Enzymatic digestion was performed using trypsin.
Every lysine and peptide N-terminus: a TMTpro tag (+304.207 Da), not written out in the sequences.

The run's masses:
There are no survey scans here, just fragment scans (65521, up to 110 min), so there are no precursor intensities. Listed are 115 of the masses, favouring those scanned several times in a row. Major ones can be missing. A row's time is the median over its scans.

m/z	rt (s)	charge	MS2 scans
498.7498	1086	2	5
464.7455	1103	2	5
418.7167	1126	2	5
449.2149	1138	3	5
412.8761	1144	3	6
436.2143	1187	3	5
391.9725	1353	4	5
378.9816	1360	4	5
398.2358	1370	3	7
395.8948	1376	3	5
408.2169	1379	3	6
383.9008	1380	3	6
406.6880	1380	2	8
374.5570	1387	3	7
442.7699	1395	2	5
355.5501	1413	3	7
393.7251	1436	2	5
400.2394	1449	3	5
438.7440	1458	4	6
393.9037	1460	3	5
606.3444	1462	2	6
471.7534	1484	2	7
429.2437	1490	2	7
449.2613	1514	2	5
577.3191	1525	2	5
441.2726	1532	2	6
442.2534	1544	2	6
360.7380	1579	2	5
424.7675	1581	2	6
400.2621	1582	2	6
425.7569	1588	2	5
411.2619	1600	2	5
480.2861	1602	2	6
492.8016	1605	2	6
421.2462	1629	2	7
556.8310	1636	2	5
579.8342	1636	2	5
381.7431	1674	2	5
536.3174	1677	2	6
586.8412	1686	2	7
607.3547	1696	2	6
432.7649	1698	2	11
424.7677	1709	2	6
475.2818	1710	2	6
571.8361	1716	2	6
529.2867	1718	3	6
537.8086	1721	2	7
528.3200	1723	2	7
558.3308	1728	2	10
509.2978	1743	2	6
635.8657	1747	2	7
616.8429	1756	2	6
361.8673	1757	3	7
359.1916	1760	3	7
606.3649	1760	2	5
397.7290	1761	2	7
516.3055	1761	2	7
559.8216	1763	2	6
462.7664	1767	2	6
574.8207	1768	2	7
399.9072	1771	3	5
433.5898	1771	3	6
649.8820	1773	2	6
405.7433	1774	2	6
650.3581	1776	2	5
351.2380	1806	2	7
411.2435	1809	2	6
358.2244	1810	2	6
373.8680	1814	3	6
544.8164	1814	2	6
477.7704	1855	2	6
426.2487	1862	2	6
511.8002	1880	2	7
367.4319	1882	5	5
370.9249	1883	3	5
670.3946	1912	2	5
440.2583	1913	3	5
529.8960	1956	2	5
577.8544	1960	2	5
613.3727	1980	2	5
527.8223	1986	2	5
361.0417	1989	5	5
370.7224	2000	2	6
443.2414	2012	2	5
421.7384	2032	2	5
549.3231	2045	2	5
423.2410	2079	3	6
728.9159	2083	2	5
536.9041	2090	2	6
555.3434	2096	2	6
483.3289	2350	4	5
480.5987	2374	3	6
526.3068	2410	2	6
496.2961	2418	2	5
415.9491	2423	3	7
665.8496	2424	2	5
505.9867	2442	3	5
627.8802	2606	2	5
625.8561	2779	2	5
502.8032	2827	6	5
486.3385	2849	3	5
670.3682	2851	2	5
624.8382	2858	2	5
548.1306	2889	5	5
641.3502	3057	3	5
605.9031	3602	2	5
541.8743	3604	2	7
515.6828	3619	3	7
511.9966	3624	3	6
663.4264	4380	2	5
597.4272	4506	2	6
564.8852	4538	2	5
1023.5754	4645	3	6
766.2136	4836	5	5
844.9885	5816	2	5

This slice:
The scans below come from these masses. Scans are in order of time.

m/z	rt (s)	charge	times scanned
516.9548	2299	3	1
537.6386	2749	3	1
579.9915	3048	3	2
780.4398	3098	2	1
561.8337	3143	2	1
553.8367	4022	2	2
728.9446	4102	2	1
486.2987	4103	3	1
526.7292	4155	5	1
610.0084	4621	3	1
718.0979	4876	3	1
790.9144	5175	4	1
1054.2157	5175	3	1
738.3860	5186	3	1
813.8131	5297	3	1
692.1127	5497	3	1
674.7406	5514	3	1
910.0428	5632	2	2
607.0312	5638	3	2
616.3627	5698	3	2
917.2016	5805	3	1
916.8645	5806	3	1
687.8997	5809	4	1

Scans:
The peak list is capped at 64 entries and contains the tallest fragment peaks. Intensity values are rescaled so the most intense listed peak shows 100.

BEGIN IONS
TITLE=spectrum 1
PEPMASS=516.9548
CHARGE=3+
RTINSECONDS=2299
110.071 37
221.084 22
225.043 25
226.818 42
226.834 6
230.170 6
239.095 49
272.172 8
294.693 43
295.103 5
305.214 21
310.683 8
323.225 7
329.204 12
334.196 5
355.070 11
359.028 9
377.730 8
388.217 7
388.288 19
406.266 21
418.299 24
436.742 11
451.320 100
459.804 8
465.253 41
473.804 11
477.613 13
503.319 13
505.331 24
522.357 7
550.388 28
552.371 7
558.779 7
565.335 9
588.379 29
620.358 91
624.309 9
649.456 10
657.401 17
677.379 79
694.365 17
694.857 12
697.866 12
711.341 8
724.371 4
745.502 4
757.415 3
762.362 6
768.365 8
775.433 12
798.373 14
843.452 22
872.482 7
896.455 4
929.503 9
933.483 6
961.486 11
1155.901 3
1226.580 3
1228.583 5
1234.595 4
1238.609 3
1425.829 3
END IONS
ID: not identified

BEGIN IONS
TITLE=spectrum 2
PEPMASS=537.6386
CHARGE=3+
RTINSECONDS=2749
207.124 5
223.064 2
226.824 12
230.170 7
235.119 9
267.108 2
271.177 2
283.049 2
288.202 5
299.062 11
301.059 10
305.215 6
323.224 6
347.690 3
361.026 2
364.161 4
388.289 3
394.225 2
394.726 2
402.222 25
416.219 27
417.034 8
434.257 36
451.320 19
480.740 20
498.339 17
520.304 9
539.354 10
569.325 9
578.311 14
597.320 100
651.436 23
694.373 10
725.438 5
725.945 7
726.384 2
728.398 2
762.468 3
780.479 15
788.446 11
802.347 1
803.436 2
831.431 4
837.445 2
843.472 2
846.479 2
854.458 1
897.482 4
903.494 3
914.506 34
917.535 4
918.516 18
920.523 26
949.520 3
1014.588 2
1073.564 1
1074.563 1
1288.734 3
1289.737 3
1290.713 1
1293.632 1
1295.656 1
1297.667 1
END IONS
ID: EYPHEISK
ID confidence: 99%
Fragment ions: 207.124 is int(PH-CO) | 235.119 is int(PH) | 267.108 is int(HE) | 305.215 is whole tag | 364.161 is int(PHE) | 416.219 is b4^2+ | 434.257 is b1 | 451.320 is y1 | 480.740 is b5^2+ | 569.325 is a2 | 597.320 is b2 | 651.436 is y3 | 694.373 is b3 | 762.468 is y4-H2O | 780.479 is y4 | 803.436 is a4 | 831.431 is b4 | 917.535 is y5 | 1014.588 is y6 | 1073.564 is b6 | 1074.563 is b6 M+1

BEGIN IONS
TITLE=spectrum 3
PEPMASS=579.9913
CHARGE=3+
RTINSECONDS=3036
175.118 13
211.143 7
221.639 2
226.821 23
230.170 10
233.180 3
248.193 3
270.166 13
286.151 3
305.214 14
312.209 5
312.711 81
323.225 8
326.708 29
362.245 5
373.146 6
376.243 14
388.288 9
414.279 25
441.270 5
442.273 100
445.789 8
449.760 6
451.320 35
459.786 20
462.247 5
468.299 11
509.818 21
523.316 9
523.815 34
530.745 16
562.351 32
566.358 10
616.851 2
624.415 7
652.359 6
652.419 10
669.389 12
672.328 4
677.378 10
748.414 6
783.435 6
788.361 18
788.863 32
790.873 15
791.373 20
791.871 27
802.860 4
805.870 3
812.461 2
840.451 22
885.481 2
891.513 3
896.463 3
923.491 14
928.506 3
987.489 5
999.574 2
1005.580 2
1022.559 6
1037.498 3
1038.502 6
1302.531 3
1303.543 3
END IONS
ID: no reliable match

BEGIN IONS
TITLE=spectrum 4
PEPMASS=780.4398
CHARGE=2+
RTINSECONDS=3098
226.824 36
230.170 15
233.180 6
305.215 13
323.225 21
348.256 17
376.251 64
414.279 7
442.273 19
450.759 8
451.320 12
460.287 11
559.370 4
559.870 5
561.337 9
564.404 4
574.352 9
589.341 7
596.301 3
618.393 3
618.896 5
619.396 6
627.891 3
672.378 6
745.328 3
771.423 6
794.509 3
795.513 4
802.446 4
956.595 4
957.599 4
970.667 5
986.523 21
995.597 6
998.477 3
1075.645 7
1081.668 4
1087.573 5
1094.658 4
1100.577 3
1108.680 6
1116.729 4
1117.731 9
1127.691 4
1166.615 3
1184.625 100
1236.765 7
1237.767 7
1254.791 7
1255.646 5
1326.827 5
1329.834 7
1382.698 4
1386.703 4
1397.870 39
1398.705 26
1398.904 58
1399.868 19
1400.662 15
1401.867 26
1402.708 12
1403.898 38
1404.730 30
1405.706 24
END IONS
ID: APTPSAAAEVVSR
ID confidence: 99%
Fragment ions: 305.215 is whole tag | 348.256 is a1 | 376.251 is b1 | 442.273 is y4-H2O | 460.287 is y4 | 574.352 is b3 | 802.446 is y8 | 986.523 is y10 | 1087.573 is y11 | 1166.615 is y12-H2O | 1184.625 is y12

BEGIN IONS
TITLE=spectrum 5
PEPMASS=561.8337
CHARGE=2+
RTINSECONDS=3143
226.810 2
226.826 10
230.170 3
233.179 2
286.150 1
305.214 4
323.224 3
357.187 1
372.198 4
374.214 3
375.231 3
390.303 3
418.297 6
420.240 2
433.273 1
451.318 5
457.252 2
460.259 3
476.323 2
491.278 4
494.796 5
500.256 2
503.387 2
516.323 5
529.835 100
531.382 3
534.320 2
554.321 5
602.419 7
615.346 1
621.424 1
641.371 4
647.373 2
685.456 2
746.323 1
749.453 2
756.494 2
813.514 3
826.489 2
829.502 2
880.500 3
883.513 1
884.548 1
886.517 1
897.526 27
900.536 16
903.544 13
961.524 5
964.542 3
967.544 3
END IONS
ID: LLAM[Oxidation]AGAR
ID confidence: 90%
Fragment ions: 286.150 is y3-NH3 | 305.214 is whole tag | 357.187 is y4-NH3 | 374.214 is y4 | 390.303 is a1 | 418.297 is b1 | 457.252 is y5-CH4SO | 503.387 is a2 | 529.835 is p-CH4SO^2+ | 531.382 is b2 | 602.419 is b3 | 641.371 is y7-CH4SO | 685.456 is b4-CH4SO | 749.453 is b4 | 756.494 is b5-CH4SO | 813.514 is b6-CH4SO | 884.548 is b7-CH4SO

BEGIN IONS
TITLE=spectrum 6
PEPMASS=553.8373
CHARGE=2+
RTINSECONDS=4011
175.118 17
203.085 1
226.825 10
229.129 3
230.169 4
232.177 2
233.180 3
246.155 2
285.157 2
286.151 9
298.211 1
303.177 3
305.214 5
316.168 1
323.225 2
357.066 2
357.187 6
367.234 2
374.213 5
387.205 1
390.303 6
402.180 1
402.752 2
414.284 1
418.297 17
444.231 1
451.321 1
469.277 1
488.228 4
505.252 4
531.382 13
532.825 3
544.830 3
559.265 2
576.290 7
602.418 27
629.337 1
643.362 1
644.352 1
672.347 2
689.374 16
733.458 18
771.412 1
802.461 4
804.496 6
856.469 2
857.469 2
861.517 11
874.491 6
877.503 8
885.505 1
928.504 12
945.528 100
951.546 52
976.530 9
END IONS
Compared with scan 5, this peptide measures about 15.99 Da lighter. Shared peaks include scan 5's b1, b2, b3 and y4. Shifted by that mass: scan 5's b4 to 733.458.
ID: LLAMAGAR
ID confidence: 99%
Fragment ions: 175.118 is y1 | 203.085 is int(AM) | 229.129 is y2-NH3 | 246.155 is y2 | 286.151 is y3-NH3 | 303.177 is y3 | 305.214 is whole tag | 316.168 is int(LAM) | 357.187 is y4-NH3 | 374.213 is y4 | 387.205 is int(LAMA) | 390.303 is a1 | 418.297 is b1 | 488.228 is y5-NH3 | 505.252 is y5 | 531.382 is b2 | 544.830 is p-H2O^2+ | 559.265 is y6-NH3 | 576.290 is y6 | 602.418 is b3 | 672.347 is y7-NH3 | 689.374 is y7 | 733.458 is b4 | 804.496 is b5 | 861.517 is b6

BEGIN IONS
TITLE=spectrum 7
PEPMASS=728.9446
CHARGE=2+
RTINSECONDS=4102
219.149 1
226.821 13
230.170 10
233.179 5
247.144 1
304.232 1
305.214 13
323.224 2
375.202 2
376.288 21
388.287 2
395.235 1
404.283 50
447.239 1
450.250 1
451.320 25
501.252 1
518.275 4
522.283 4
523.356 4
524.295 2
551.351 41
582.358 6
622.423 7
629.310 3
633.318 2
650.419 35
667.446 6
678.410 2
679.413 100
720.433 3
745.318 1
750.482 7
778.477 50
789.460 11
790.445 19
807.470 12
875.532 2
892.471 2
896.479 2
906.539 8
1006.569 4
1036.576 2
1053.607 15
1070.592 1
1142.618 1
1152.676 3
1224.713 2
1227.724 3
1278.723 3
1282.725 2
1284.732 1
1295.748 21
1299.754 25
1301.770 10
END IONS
ID: VFVQPMK
ID confidence: 99%
Fragment ions: 219.149 is int(FV-CO) | 247.144 is int(FV) | 305.214 is whole tag | 375.202 is int(FVQ) | 376.288 is a1 | 404.283 is b1 | 451.320 is y1 | 523.356 is a2 | 551.351 is b2 | 582.358 is y2 | 622.423 is a3 | 650.419 is b3 | 679.413 is y3 | 720.433 is p-NH3^2+ | 750.482 is a4 | 778.477 is b4 | 789.460 is y4-H2O | 790.445 is y4-NH3 | 807.470 is y4 | 875.532 is b5 | 906.539 is y5 | 1006.569 is b6 | 1036.576 is y6-NH3 | 1053.607 is y6

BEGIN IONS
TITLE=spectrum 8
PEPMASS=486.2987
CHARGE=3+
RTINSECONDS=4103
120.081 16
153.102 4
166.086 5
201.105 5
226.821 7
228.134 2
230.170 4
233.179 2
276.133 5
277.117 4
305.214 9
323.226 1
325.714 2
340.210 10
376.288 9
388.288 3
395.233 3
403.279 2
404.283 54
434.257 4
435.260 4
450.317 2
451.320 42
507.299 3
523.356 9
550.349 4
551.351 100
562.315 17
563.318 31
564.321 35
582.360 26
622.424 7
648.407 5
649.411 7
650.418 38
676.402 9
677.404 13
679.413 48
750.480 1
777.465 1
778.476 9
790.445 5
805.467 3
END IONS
Same neutral mass as scan 7, at another charge and at about the same time. Recurring here: that scan's b1, b2, b3, b4, y1, y2 and y3.
ID: VFVQPMK
ID confidence: 99%
Fragment ions: 120.081 is imm(F) | 228.134 is int(VQ) | 305.214 is whole tag | 340.210 is y3^2+ | 376.288 is a1 | 404.283 is b1 | 451.320 is y1 | 523.356 is a2 | 551.351 is b2 | 582.360 is y2 | 622.424 is a3 | 650.418 is b3 | 679.413 is y3 | 750.480 is a4 | 778.476 is b4 | 790.445 is y4-NH3

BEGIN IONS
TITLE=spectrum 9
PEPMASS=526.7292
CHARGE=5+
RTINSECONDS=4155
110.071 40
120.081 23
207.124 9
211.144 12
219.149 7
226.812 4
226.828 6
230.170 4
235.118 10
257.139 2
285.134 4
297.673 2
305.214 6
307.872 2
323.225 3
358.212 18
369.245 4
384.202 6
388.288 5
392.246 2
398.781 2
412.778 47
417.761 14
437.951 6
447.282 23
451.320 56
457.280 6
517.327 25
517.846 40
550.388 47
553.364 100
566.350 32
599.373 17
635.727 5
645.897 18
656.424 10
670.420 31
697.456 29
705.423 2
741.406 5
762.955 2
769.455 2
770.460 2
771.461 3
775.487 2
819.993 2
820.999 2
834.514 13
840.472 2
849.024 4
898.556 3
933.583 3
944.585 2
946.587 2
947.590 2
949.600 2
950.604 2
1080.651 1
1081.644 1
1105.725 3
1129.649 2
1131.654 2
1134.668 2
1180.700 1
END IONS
ID: SKPLAPHPLFVHFVK
ID confidence: 99%
Fragment ions: 110.071 is imm(H) | 120.081 is imm(F) | 207.124 is int(PH-CO) | 211.144 is int(PL) | 235.118 is int(PH) | 257.139 is int(HF-CO) | 285.134 is int(HF) | 305.214 is whole tag | 358.212 is int(PLF) | 384.202 is int(FVH) | 392.246 is b1 | 412.778 is b2^2+ | 417.761 is y4^2+ | 447.282 is b7^3+ | 451.320 is y1 | 457.280 is int(PLFV) | 517.327 is b9^3+ | 517.846 is b4^2+ | 550.388 is y2 | 553.364 is b5^2+ | 566.350 is b10^3+ | 599.373 is b11^3+ | 645.897 is y8^2+ | 670.420 is b7^2+ | 697.456 is y3 | 741.406 is int(PLFVHF) | 762.955 is y10^2+ | 775.487 is b9^2+ | 834.514 is y4 | 849.024 is b10^2+ | 898.556 is b11^2+ | 933.583 is y5 | 1080.651 is y6 | 1081.644 is b14-NH3^2+ | 1105.725 is b5

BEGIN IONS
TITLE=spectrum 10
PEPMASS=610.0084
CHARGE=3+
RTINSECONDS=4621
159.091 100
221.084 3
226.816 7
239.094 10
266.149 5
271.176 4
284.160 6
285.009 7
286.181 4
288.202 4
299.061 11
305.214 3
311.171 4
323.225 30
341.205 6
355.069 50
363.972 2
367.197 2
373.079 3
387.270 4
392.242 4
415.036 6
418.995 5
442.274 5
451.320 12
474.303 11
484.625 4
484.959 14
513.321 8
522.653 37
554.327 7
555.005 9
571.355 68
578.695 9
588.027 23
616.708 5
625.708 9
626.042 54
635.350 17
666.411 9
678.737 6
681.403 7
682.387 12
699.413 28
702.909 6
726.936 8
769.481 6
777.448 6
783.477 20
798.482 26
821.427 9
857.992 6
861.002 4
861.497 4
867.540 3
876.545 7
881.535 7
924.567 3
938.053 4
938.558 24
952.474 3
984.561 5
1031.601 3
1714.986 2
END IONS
ID: AMQWMPISQK
ID confidence: 90%
Fragment ions: 159.091 is imm(W) | 305.214 is whole tag | 451.320 is y1 | 635.350 is b3 | 666.411 is y3 | 821.427 is b4 | 876.545 is y5 | 952.474 is b5

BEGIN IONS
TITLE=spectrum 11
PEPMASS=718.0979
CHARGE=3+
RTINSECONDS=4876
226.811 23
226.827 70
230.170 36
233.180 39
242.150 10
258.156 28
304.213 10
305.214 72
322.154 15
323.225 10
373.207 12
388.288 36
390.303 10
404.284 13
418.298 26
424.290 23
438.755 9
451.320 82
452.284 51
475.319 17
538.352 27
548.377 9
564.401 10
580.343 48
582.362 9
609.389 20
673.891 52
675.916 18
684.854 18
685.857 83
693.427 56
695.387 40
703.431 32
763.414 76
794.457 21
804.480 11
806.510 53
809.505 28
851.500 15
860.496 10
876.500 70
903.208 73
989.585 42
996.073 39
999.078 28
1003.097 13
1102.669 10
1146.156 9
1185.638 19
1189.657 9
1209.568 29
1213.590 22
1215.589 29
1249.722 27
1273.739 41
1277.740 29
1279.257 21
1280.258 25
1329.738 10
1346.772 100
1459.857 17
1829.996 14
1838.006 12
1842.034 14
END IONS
ID: FQILPPGIYPDRK
ID confidence: 99%
Fragment ions: 304.213 is y2^2+ | 305.214 is whole tag | 424.290 is a1 | 451.320 is y1 | 452.284 is b1 | 580.343 is b2 | 673.891 is y9^2+ | 693.427 is b3 | 806.510 is b4 | 1249.722 is y8 | 1329.738 is y9-NH3 | 1346.772 is y9 | 1459.857 is y10

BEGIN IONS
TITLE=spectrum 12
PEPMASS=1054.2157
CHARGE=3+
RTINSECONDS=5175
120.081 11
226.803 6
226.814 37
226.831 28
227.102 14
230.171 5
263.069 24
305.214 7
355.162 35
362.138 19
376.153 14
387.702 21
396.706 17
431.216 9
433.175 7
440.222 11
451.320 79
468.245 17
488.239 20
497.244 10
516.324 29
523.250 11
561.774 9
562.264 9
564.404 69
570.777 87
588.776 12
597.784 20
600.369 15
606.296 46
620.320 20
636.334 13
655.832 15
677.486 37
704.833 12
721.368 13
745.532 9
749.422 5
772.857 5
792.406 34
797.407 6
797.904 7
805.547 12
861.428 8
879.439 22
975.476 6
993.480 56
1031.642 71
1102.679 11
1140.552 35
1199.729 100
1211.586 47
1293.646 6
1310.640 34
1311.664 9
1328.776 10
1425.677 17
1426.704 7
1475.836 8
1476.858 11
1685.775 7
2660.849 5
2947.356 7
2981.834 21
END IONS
ID: EADTASNFAVDM[Oxidation]IFEPAPEQIIK
ID confidence: 99%
Fragment ions: 120.081 is imm(F) | 227.102 is int(EP) | 263.069 is int(DM[Oxidation]) | 305.214 is whole tag | 355.162 is int(PEQ) | 362.138 is int(VDM[Oxidation]) | 376.153 is int(DM[Oxidation]I) | 433.175 is int(AVDM[Oxidation]) | 451.320 is y1 | 468.245 is int(PEQI) | 516.324 is y6^2+ | 523.250 is int(PAPEQ) | 564.404 is y2 | 600.369 is y8^2+ | 620.320 is b3 | 636.334 is int(PAPEQI) | 677.486 is y3 | 721.368 is b4 | 792.406 is b5 | 805.547 is y4 | 861.428 is b6-H2O | 879.439 is b6 | 975.476 is b7-H2O | 993.480 is b7 | 1031.642 is y6 | 1102.679 is y7 | 1140.552 is b8 | 1199.729 is y8 | 1211.586 is b9 | 1328.776 is y9 | 1425.677 is b11 | 1475.836 is y10

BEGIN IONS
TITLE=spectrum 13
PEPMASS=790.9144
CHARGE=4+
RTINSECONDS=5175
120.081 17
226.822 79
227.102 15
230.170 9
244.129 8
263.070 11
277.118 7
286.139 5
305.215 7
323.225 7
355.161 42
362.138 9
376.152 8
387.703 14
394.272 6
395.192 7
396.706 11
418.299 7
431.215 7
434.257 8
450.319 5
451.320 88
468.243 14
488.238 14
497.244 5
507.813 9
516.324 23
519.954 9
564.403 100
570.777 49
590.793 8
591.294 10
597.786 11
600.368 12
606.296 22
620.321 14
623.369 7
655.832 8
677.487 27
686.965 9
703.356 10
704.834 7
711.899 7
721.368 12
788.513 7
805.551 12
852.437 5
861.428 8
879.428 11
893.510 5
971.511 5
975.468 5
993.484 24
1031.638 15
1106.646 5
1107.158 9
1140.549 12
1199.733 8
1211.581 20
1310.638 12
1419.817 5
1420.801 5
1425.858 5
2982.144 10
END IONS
The same neutral mass as scan 12, in a different charge state and at about the same time. Recurring here: that scan's y1, y2, y3, y4, y6, y6^2+, y8 and y8^2+.
ID: EADTASNFAVDM[Oxidation]IFEPAPEQIIK
ID confidence: 99%
Fragment ions: 120.081 is imm(F) | 227.102 is int(EP) | 263.070 is int(DM[Oxidation]) | 277.118 is int(FE) | 286.139 is int(AVD) | 305.215 is whole tag | 355.161 is int(PEQ) | 362.138 is int(VDM[Oxidation]) | 376.152 is int(DM[Oxidation]I) | 395.192 is int(EPAP) | 434.257 is b1 | 451.320 is y1 | 468.243 is int(PEQI) | 507.813 is y6-NH3^2+ | 516.324 is y6^2+ | 564.403 is y2 | 600.368 is y8^2+ | 620.321 is b3 | 677.487 is y3 | 703.356 is b4-H2O | 721.368 is b4 | 788.513 is y4-NH3 | 805.551 is y4 | 861.428 is b6-H2O | 879.428 is b6 | 975.468 is b7-H2O | 993.484 is b7 | 1031.638 is y6 | 1140.549 is b8 | 1199.733 is y8 | 1211.581 is b9

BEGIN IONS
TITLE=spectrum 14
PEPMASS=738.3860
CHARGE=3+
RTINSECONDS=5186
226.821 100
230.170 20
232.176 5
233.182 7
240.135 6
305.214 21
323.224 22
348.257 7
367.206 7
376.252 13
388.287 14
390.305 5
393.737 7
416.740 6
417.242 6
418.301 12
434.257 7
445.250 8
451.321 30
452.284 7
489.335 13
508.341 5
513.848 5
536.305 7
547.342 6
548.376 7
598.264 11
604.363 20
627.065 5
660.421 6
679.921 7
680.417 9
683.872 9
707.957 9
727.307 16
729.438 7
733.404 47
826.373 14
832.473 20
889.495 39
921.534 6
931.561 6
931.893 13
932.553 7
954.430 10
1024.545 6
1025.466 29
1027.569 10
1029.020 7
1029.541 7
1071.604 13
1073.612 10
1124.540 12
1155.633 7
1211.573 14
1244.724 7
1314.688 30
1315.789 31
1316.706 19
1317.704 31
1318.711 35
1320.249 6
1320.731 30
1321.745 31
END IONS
ID: AIDEVGLSVAQVEEMYR
ID confidence: 99%
Fragment ions: 305.214 is whole tag | 348.257 is a1 | 376.252 is b1 | 489.335 is b2 | 598.264 is y4 | 604.363 is b3 | 727.307 is y5 | 733.404 is b4 | 826.373 is y6 | 832.473 is b5 | 889.495 is b6 | 954.430 is y7 | 1025.466 is y8 | 1071.604 is b8-H2O | 1124.540 is y9 | 1211.573 is y10

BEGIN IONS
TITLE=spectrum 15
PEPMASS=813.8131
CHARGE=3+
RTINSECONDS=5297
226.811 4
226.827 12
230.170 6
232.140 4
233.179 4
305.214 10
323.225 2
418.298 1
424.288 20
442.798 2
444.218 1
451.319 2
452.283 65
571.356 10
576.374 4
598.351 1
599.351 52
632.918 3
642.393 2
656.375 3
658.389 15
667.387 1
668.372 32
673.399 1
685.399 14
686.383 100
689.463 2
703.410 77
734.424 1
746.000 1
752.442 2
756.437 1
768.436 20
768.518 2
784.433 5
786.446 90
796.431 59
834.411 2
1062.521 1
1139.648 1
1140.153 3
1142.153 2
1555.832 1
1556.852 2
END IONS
ID: FKPGLILLDNYLPDGR
ID confidence: 99%
Fragment ions: 232.140 is y2 | 305.214 is whole tag | 424.288 is a1 | 442.798 is b2^2+ | 444.218 is y4 | 452.283 is b1 | 576.374 is b5^2+ | 632.918 is b6^2+ | 689.463 is b7^2+ | 746.000 is b8^2+ | 834.411 is y7 | 1062.521 is y9 | 1555.832 is y14

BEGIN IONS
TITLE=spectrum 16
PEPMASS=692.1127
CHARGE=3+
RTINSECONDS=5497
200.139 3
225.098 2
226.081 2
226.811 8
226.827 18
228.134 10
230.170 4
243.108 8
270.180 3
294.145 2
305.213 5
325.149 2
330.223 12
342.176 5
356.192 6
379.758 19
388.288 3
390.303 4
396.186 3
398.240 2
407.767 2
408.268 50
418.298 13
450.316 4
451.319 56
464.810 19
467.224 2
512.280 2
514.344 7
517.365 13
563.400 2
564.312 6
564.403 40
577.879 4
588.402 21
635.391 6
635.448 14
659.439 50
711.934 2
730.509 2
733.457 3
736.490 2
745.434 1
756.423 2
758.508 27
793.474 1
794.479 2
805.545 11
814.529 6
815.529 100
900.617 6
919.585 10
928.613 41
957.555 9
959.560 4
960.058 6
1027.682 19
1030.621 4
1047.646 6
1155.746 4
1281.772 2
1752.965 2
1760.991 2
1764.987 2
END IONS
ID: IVAAVGLVQNLGALK
ID confidence: 90%
Close rivals: VIAAVGLVQNLGALK 5%
More than one sequence is compatible with the scan.
Fragment ions under the best match: 200.139 is int(VQ-CO) | 228.134 is int(VQ) | 243.108 is int(QN) | 270.180 is int(VGL) | 305.213 is whole tag | 342.176 is int(VQN) | 356.192 is int(QNL) | 390.303 is a1 | 398.240 is int(GLVQ) | 418.298 is b1 | 451.319 is y1 | 517.365 is b2 | 564.403 is y2 | 588.402 is b3 | 659.439 is b4 | 730.509 is a5 | 758.508 is b5 | 805.545 is y5 | 815.529 is b6 | 900.617 is a7 | 919.585 is y6 | 928.613 is b7 | 1027.682 is b8 | 1030.621 is y7-NH3 | 1047.646 is y7 | 1155.746 is b9

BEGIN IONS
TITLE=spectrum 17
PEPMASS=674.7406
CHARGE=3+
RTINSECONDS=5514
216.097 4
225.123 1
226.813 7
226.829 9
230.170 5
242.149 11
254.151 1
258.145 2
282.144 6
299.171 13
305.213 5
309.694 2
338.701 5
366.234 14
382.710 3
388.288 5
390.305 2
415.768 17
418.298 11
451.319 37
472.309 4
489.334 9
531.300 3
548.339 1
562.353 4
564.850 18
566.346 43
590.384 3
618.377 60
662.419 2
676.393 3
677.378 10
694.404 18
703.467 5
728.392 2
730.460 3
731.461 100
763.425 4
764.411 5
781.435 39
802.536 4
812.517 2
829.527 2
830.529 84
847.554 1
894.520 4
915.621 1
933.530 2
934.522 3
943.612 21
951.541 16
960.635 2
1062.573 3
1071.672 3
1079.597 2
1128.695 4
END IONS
ID: LAELVLQGLSQDK
ID confidence: 99%
Fragment ions: 216.097 is int(SQ) | 242.149 is int(LQ) | 258.145 is int(GLS) | 299.171 is int(LQG) | 305.213 is whole tag | 338.701 is y3-H2O^2+ | 382.710 is y4-NH3^2+ | 390.305 is a1 | 418.298 is b1 | 451.319 is y1 | 489.334 is b2 | 531.300 is y7-H2O^2+ | 548.339 is y2-H2O | 566.346 is y2 | 590.384 is a3 | 618.377 is b3 | 676.393 is y3-H2O | 677.378 is y3-NH3 | 694.404 is y3 | 703.467 is a4 | 731.461 is b4 | 763.425 is y4-H2O | 764.411 is y4-NH3 | 781.435 is y4 | 802.536 is a5 | 812.517 is b5-H2O | 830.529 is b5 | 894.520 is y5 | 915.621 is a6 | 933.530 is y6-H2O | 934.522 is y6-NH3 | 943.612 is b6 | 951.541 is y6 | 1062.573 is y7-NH3 | 1071.672 is b7 | 1079.597 is y7 | 1128.695 is b8

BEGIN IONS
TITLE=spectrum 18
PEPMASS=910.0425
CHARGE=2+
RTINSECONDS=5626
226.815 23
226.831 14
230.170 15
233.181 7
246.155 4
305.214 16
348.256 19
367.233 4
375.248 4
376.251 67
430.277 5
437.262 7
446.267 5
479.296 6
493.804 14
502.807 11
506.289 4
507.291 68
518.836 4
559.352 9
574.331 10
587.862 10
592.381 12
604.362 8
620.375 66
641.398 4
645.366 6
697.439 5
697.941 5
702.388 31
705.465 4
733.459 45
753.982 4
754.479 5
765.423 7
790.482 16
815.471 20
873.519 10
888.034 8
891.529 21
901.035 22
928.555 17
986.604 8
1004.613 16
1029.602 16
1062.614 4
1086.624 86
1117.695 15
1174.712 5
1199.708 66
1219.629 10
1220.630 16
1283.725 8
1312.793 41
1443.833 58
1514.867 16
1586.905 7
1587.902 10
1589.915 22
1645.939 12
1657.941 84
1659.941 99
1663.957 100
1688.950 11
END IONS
ID: AMLLGTLLGAGSALAR
ID confidence: 99%
Fragment ions: 246.155 is y2 | 305.214 is whole tag | 348.256 is a1 | 376.251 is b1 | 430.277 is y4 | 479.296 is a2 | 507.291 is b2 | 574.331 is y6 | 592.381 is a3 | 620.375 is b3 | 645.366 is y7 | 702.388 is y8 | 705.465 is a4 | 733.459 is b4 | 790.482 is b5 | 815.471 is y9 | 873.519 is b6-H2O | 891.529 is b6 | 901.035 is p-H2O^2+ | 928.555 is y10 | 986.604 is b7-H2O | 1004.613 is b7 | 1029.602 is y11 | 1086.624 is y12 | 1117.695 is b8 | 1174.712 is b9 | 1199.708 is y13 | 1312.793 is y14 | 1443.833 is y15

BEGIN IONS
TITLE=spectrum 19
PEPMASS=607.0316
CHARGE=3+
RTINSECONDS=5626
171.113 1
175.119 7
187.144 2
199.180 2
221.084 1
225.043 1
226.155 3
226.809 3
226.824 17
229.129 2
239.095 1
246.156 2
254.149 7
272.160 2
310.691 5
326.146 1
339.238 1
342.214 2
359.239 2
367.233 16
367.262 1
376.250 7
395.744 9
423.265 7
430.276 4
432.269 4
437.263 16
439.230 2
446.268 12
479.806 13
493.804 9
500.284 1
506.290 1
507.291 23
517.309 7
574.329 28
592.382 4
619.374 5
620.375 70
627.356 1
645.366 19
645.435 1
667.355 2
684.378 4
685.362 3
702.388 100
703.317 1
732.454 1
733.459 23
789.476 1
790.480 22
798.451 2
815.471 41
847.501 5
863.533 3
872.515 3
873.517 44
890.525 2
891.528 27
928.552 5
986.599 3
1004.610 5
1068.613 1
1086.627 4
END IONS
Same neutral mass as scan 18, in a different charge state and at about the same time. Shared peaks include scan 18's y2, y4, y6, y7, y8, y9, y10 and y12.
ID: AMLLGTLLGAGSALAR
ID confidence: 99%
Fragment ions: 171.113 is int(LG) | 175.119 is y1 | 229.129 is y2-NH3 | 246.156 is y2 | 254.149 is int(LGT-H2O) | 272.160 is int(LGT) | 342.214 is y3-NH3 | 359.239 is y3 | 376.250 is b1 | 430.276 is y4 | 500.284 is y5-NH3 | 507.291 is b2 | 517.309 is y5 | 574.329 is y6 | 592.382 is a3 | 620.375 is b3 | 627.356 is y7-H2O | 645.366 is y7 | 684.378 is y8-H2O | 685.362 is y8-NH3 | 702.388 is y8 | 733.459 is b4 | 790.480 is b5 | 798.451 is y9-NH3 | 815.471 is y9 | 863.533 is a6 | 873.517 is b6-H2O | 891.528 is b6 | 928.552 is y10 | 986.599 is b7-H2O | 1004.610 is b7 | 1068.613 is y12-H2O | 1086.627 is y12

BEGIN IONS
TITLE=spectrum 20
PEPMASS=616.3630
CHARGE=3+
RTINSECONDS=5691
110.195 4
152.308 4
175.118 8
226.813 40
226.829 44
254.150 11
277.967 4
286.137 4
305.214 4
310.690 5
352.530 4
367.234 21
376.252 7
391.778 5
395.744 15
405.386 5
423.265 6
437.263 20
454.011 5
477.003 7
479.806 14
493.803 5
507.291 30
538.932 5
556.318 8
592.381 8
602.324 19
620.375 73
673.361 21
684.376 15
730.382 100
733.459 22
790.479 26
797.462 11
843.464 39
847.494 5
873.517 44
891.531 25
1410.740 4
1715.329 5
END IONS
Compared with scan 19, this peptide measures about 27.99 Da heavier. The peaks in common include scan 19's b1, b2, b3, b4, b5, b6 and y1. Moved by the same mass: scan 19's y6 to 602.324, y7 to 673.361, y8 to 730.382, y9 to 843.464.
ID: AMLLGTLLGAGS[Formyl]ALAR
ID confidence: 85%
Fragment ions: 175.118 is y1 | 305.214 is whole tag | 376.252 is b1 | 507.291 is b2 | 592.381 is a3 | 602.324 is y6 | 620.375 is b3 | 673.361 is y7 | 730.382 is y8 | 733.459 is b4 | 790.479 is b5 | 843.464 is y9 | 873.517 is b6-H2O | 891.531 is b6

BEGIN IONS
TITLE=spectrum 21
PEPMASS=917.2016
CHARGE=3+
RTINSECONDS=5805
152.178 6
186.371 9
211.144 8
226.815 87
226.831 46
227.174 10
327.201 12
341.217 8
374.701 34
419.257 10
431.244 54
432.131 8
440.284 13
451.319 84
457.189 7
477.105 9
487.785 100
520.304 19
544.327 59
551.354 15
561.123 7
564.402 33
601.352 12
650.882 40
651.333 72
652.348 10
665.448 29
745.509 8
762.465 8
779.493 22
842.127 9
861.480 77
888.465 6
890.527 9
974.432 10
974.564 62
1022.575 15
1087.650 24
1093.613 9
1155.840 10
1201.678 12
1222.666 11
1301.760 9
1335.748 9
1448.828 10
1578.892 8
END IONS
ID: NTMPILINVLLEADQNTLK picked at isotope +1
ID confidence: 99%
Fragment ions: 211.144 is int(PI) | 227.174 is int(IL) | 327.201 is int(INV) | 341.217 is int(LIN) | 419.257 is b1 | 440.284 is int(LINV) | 451.319 is y1 | 520.304 is b2 | 551.354 is int(PILIN) | 564.402 is y2 | 665.448 is y3 | 762.465 is y4-NH3 | 779.493 is y4 | 861.480 is b5 | 890.527 is y5-NH3 | 974.564 is b6 | 1022.575 is y6 | 1087.650 is b7 | 1093.613 is y7 | 1201.678 is b8 | 1222.666 is y8 | 1335.748 is y9 | 1448.828 is y10

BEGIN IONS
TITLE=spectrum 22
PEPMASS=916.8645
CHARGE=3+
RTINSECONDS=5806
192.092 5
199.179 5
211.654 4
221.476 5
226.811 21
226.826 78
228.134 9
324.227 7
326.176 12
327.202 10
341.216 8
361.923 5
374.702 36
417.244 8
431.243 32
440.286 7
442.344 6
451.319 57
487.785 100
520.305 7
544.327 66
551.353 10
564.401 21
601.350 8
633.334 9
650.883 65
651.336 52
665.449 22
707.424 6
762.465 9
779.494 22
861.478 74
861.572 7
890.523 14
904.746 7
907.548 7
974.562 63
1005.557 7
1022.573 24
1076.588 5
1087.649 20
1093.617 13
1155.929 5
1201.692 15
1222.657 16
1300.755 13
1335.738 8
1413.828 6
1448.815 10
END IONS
ID: NTMPILINVLLEADQNTLK
ID confidence: 99%
Fragment ions: 228.134 is int(IN) | 324.227 is y3-H2O^2+ | 327.202 is int(INV) | 341.216 is int(LIN) | 440.286 is int(LINV) | 451.319 is y1 | 520.305 is b2 | 551.353 is int(PILIN) | 564.401 is y2 | 633.334 is b3-H2O | 651.336 is b3 | 665.449 is y3 | 762.465 is y4-NH3 | 779.494 is y4 | 861.478 is b5 | 890.523 is y5-NH3 | 907.548 is y5 | 974.562 is b6 | 1005.557 is y6-NH3 | 1022.573 is y6 | 1076.588 is y7-NH3 | 1087.649 is b7 | 1093.617 is y7 | 1201.692 is b8 | 1222.657 is y8 | 1300.755 is b9 | 1335.738 is y9 | 1413.828 is b10 | 1448.815 is y10

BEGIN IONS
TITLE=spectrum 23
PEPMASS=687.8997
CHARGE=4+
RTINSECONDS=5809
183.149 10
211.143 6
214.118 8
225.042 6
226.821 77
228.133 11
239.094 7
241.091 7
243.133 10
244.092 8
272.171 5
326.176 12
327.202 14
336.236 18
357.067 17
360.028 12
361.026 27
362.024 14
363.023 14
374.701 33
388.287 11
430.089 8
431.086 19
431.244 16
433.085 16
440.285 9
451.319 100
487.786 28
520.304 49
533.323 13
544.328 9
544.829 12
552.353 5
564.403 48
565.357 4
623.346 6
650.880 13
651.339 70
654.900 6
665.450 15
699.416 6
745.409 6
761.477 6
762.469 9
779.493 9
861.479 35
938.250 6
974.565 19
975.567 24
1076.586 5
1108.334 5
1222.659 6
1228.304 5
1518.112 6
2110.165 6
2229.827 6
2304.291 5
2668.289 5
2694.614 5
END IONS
Same neutral mass as scan 22, in a different charge state and at about the same time. Recurring here: that scan's b3, b5, b6, y1, y2, y3, y4 and y8.
ID: NTMPILINVLLEADQNTLK
ID confidence: 99%
Fragment ions: 327.202 is int(INV) | 440.285 is int(LINV) | 451.319 is y1 | 520.304 is b2 | 564.403 is y2 | 623.346 is a3 | 651.339 is b3 | 665.450 is y3 | 761.477 is y4-H2O | 762.469 is y4-NH3 | 779.493 is y4 | 861.479 is b5 | 974.565 is b6 | 1076.586 is y7-NH3 | 1222.659 is y8

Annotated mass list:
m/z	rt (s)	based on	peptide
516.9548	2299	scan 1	unknown
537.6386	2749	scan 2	EYPHEISK
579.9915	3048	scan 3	unknown
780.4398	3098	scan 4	APTPSAAAEVVSR
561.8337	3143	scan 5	LLAM[Oxidation]AGAR
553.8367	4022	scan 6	LLAMAGAR
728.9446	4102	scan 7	VFVQPMK
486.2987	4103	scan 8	VFVQPMK
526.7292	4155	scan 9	SKPLAPHPLFVHFVK
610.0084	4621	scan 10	AMQWMPISQK
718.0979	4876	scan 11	FQILPPGIYPDRK
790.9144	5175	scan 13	EADTASNFAVDM[Oxidation]IFEPAPEQIIK
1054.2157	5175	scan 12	EADTASNFAVDM[Oxidation]IFEPAPEQIIK
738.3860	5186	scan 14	AIDEVGLSVAQVEEMYR
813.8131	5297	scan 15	FKPGLILLDNYLPDGR
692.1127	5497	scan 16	IVAAVGLVQNLGALK
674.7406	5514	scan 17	LAELVLQGLSQDK
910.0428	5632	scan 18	AMLLGTLLGAGSALAR
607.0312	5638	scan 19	AMLLGTLLGAGSALAR
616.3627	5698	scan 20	AMLLGTLLGAGS[Formyl]ALAR
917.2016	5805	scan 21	NTMPILINVLLEADQNTLK picked at isotope +1
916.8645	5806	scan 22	NTMPILINVLLEADQNTLK
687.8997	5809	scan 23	NTMPILINVLLEADQNTLK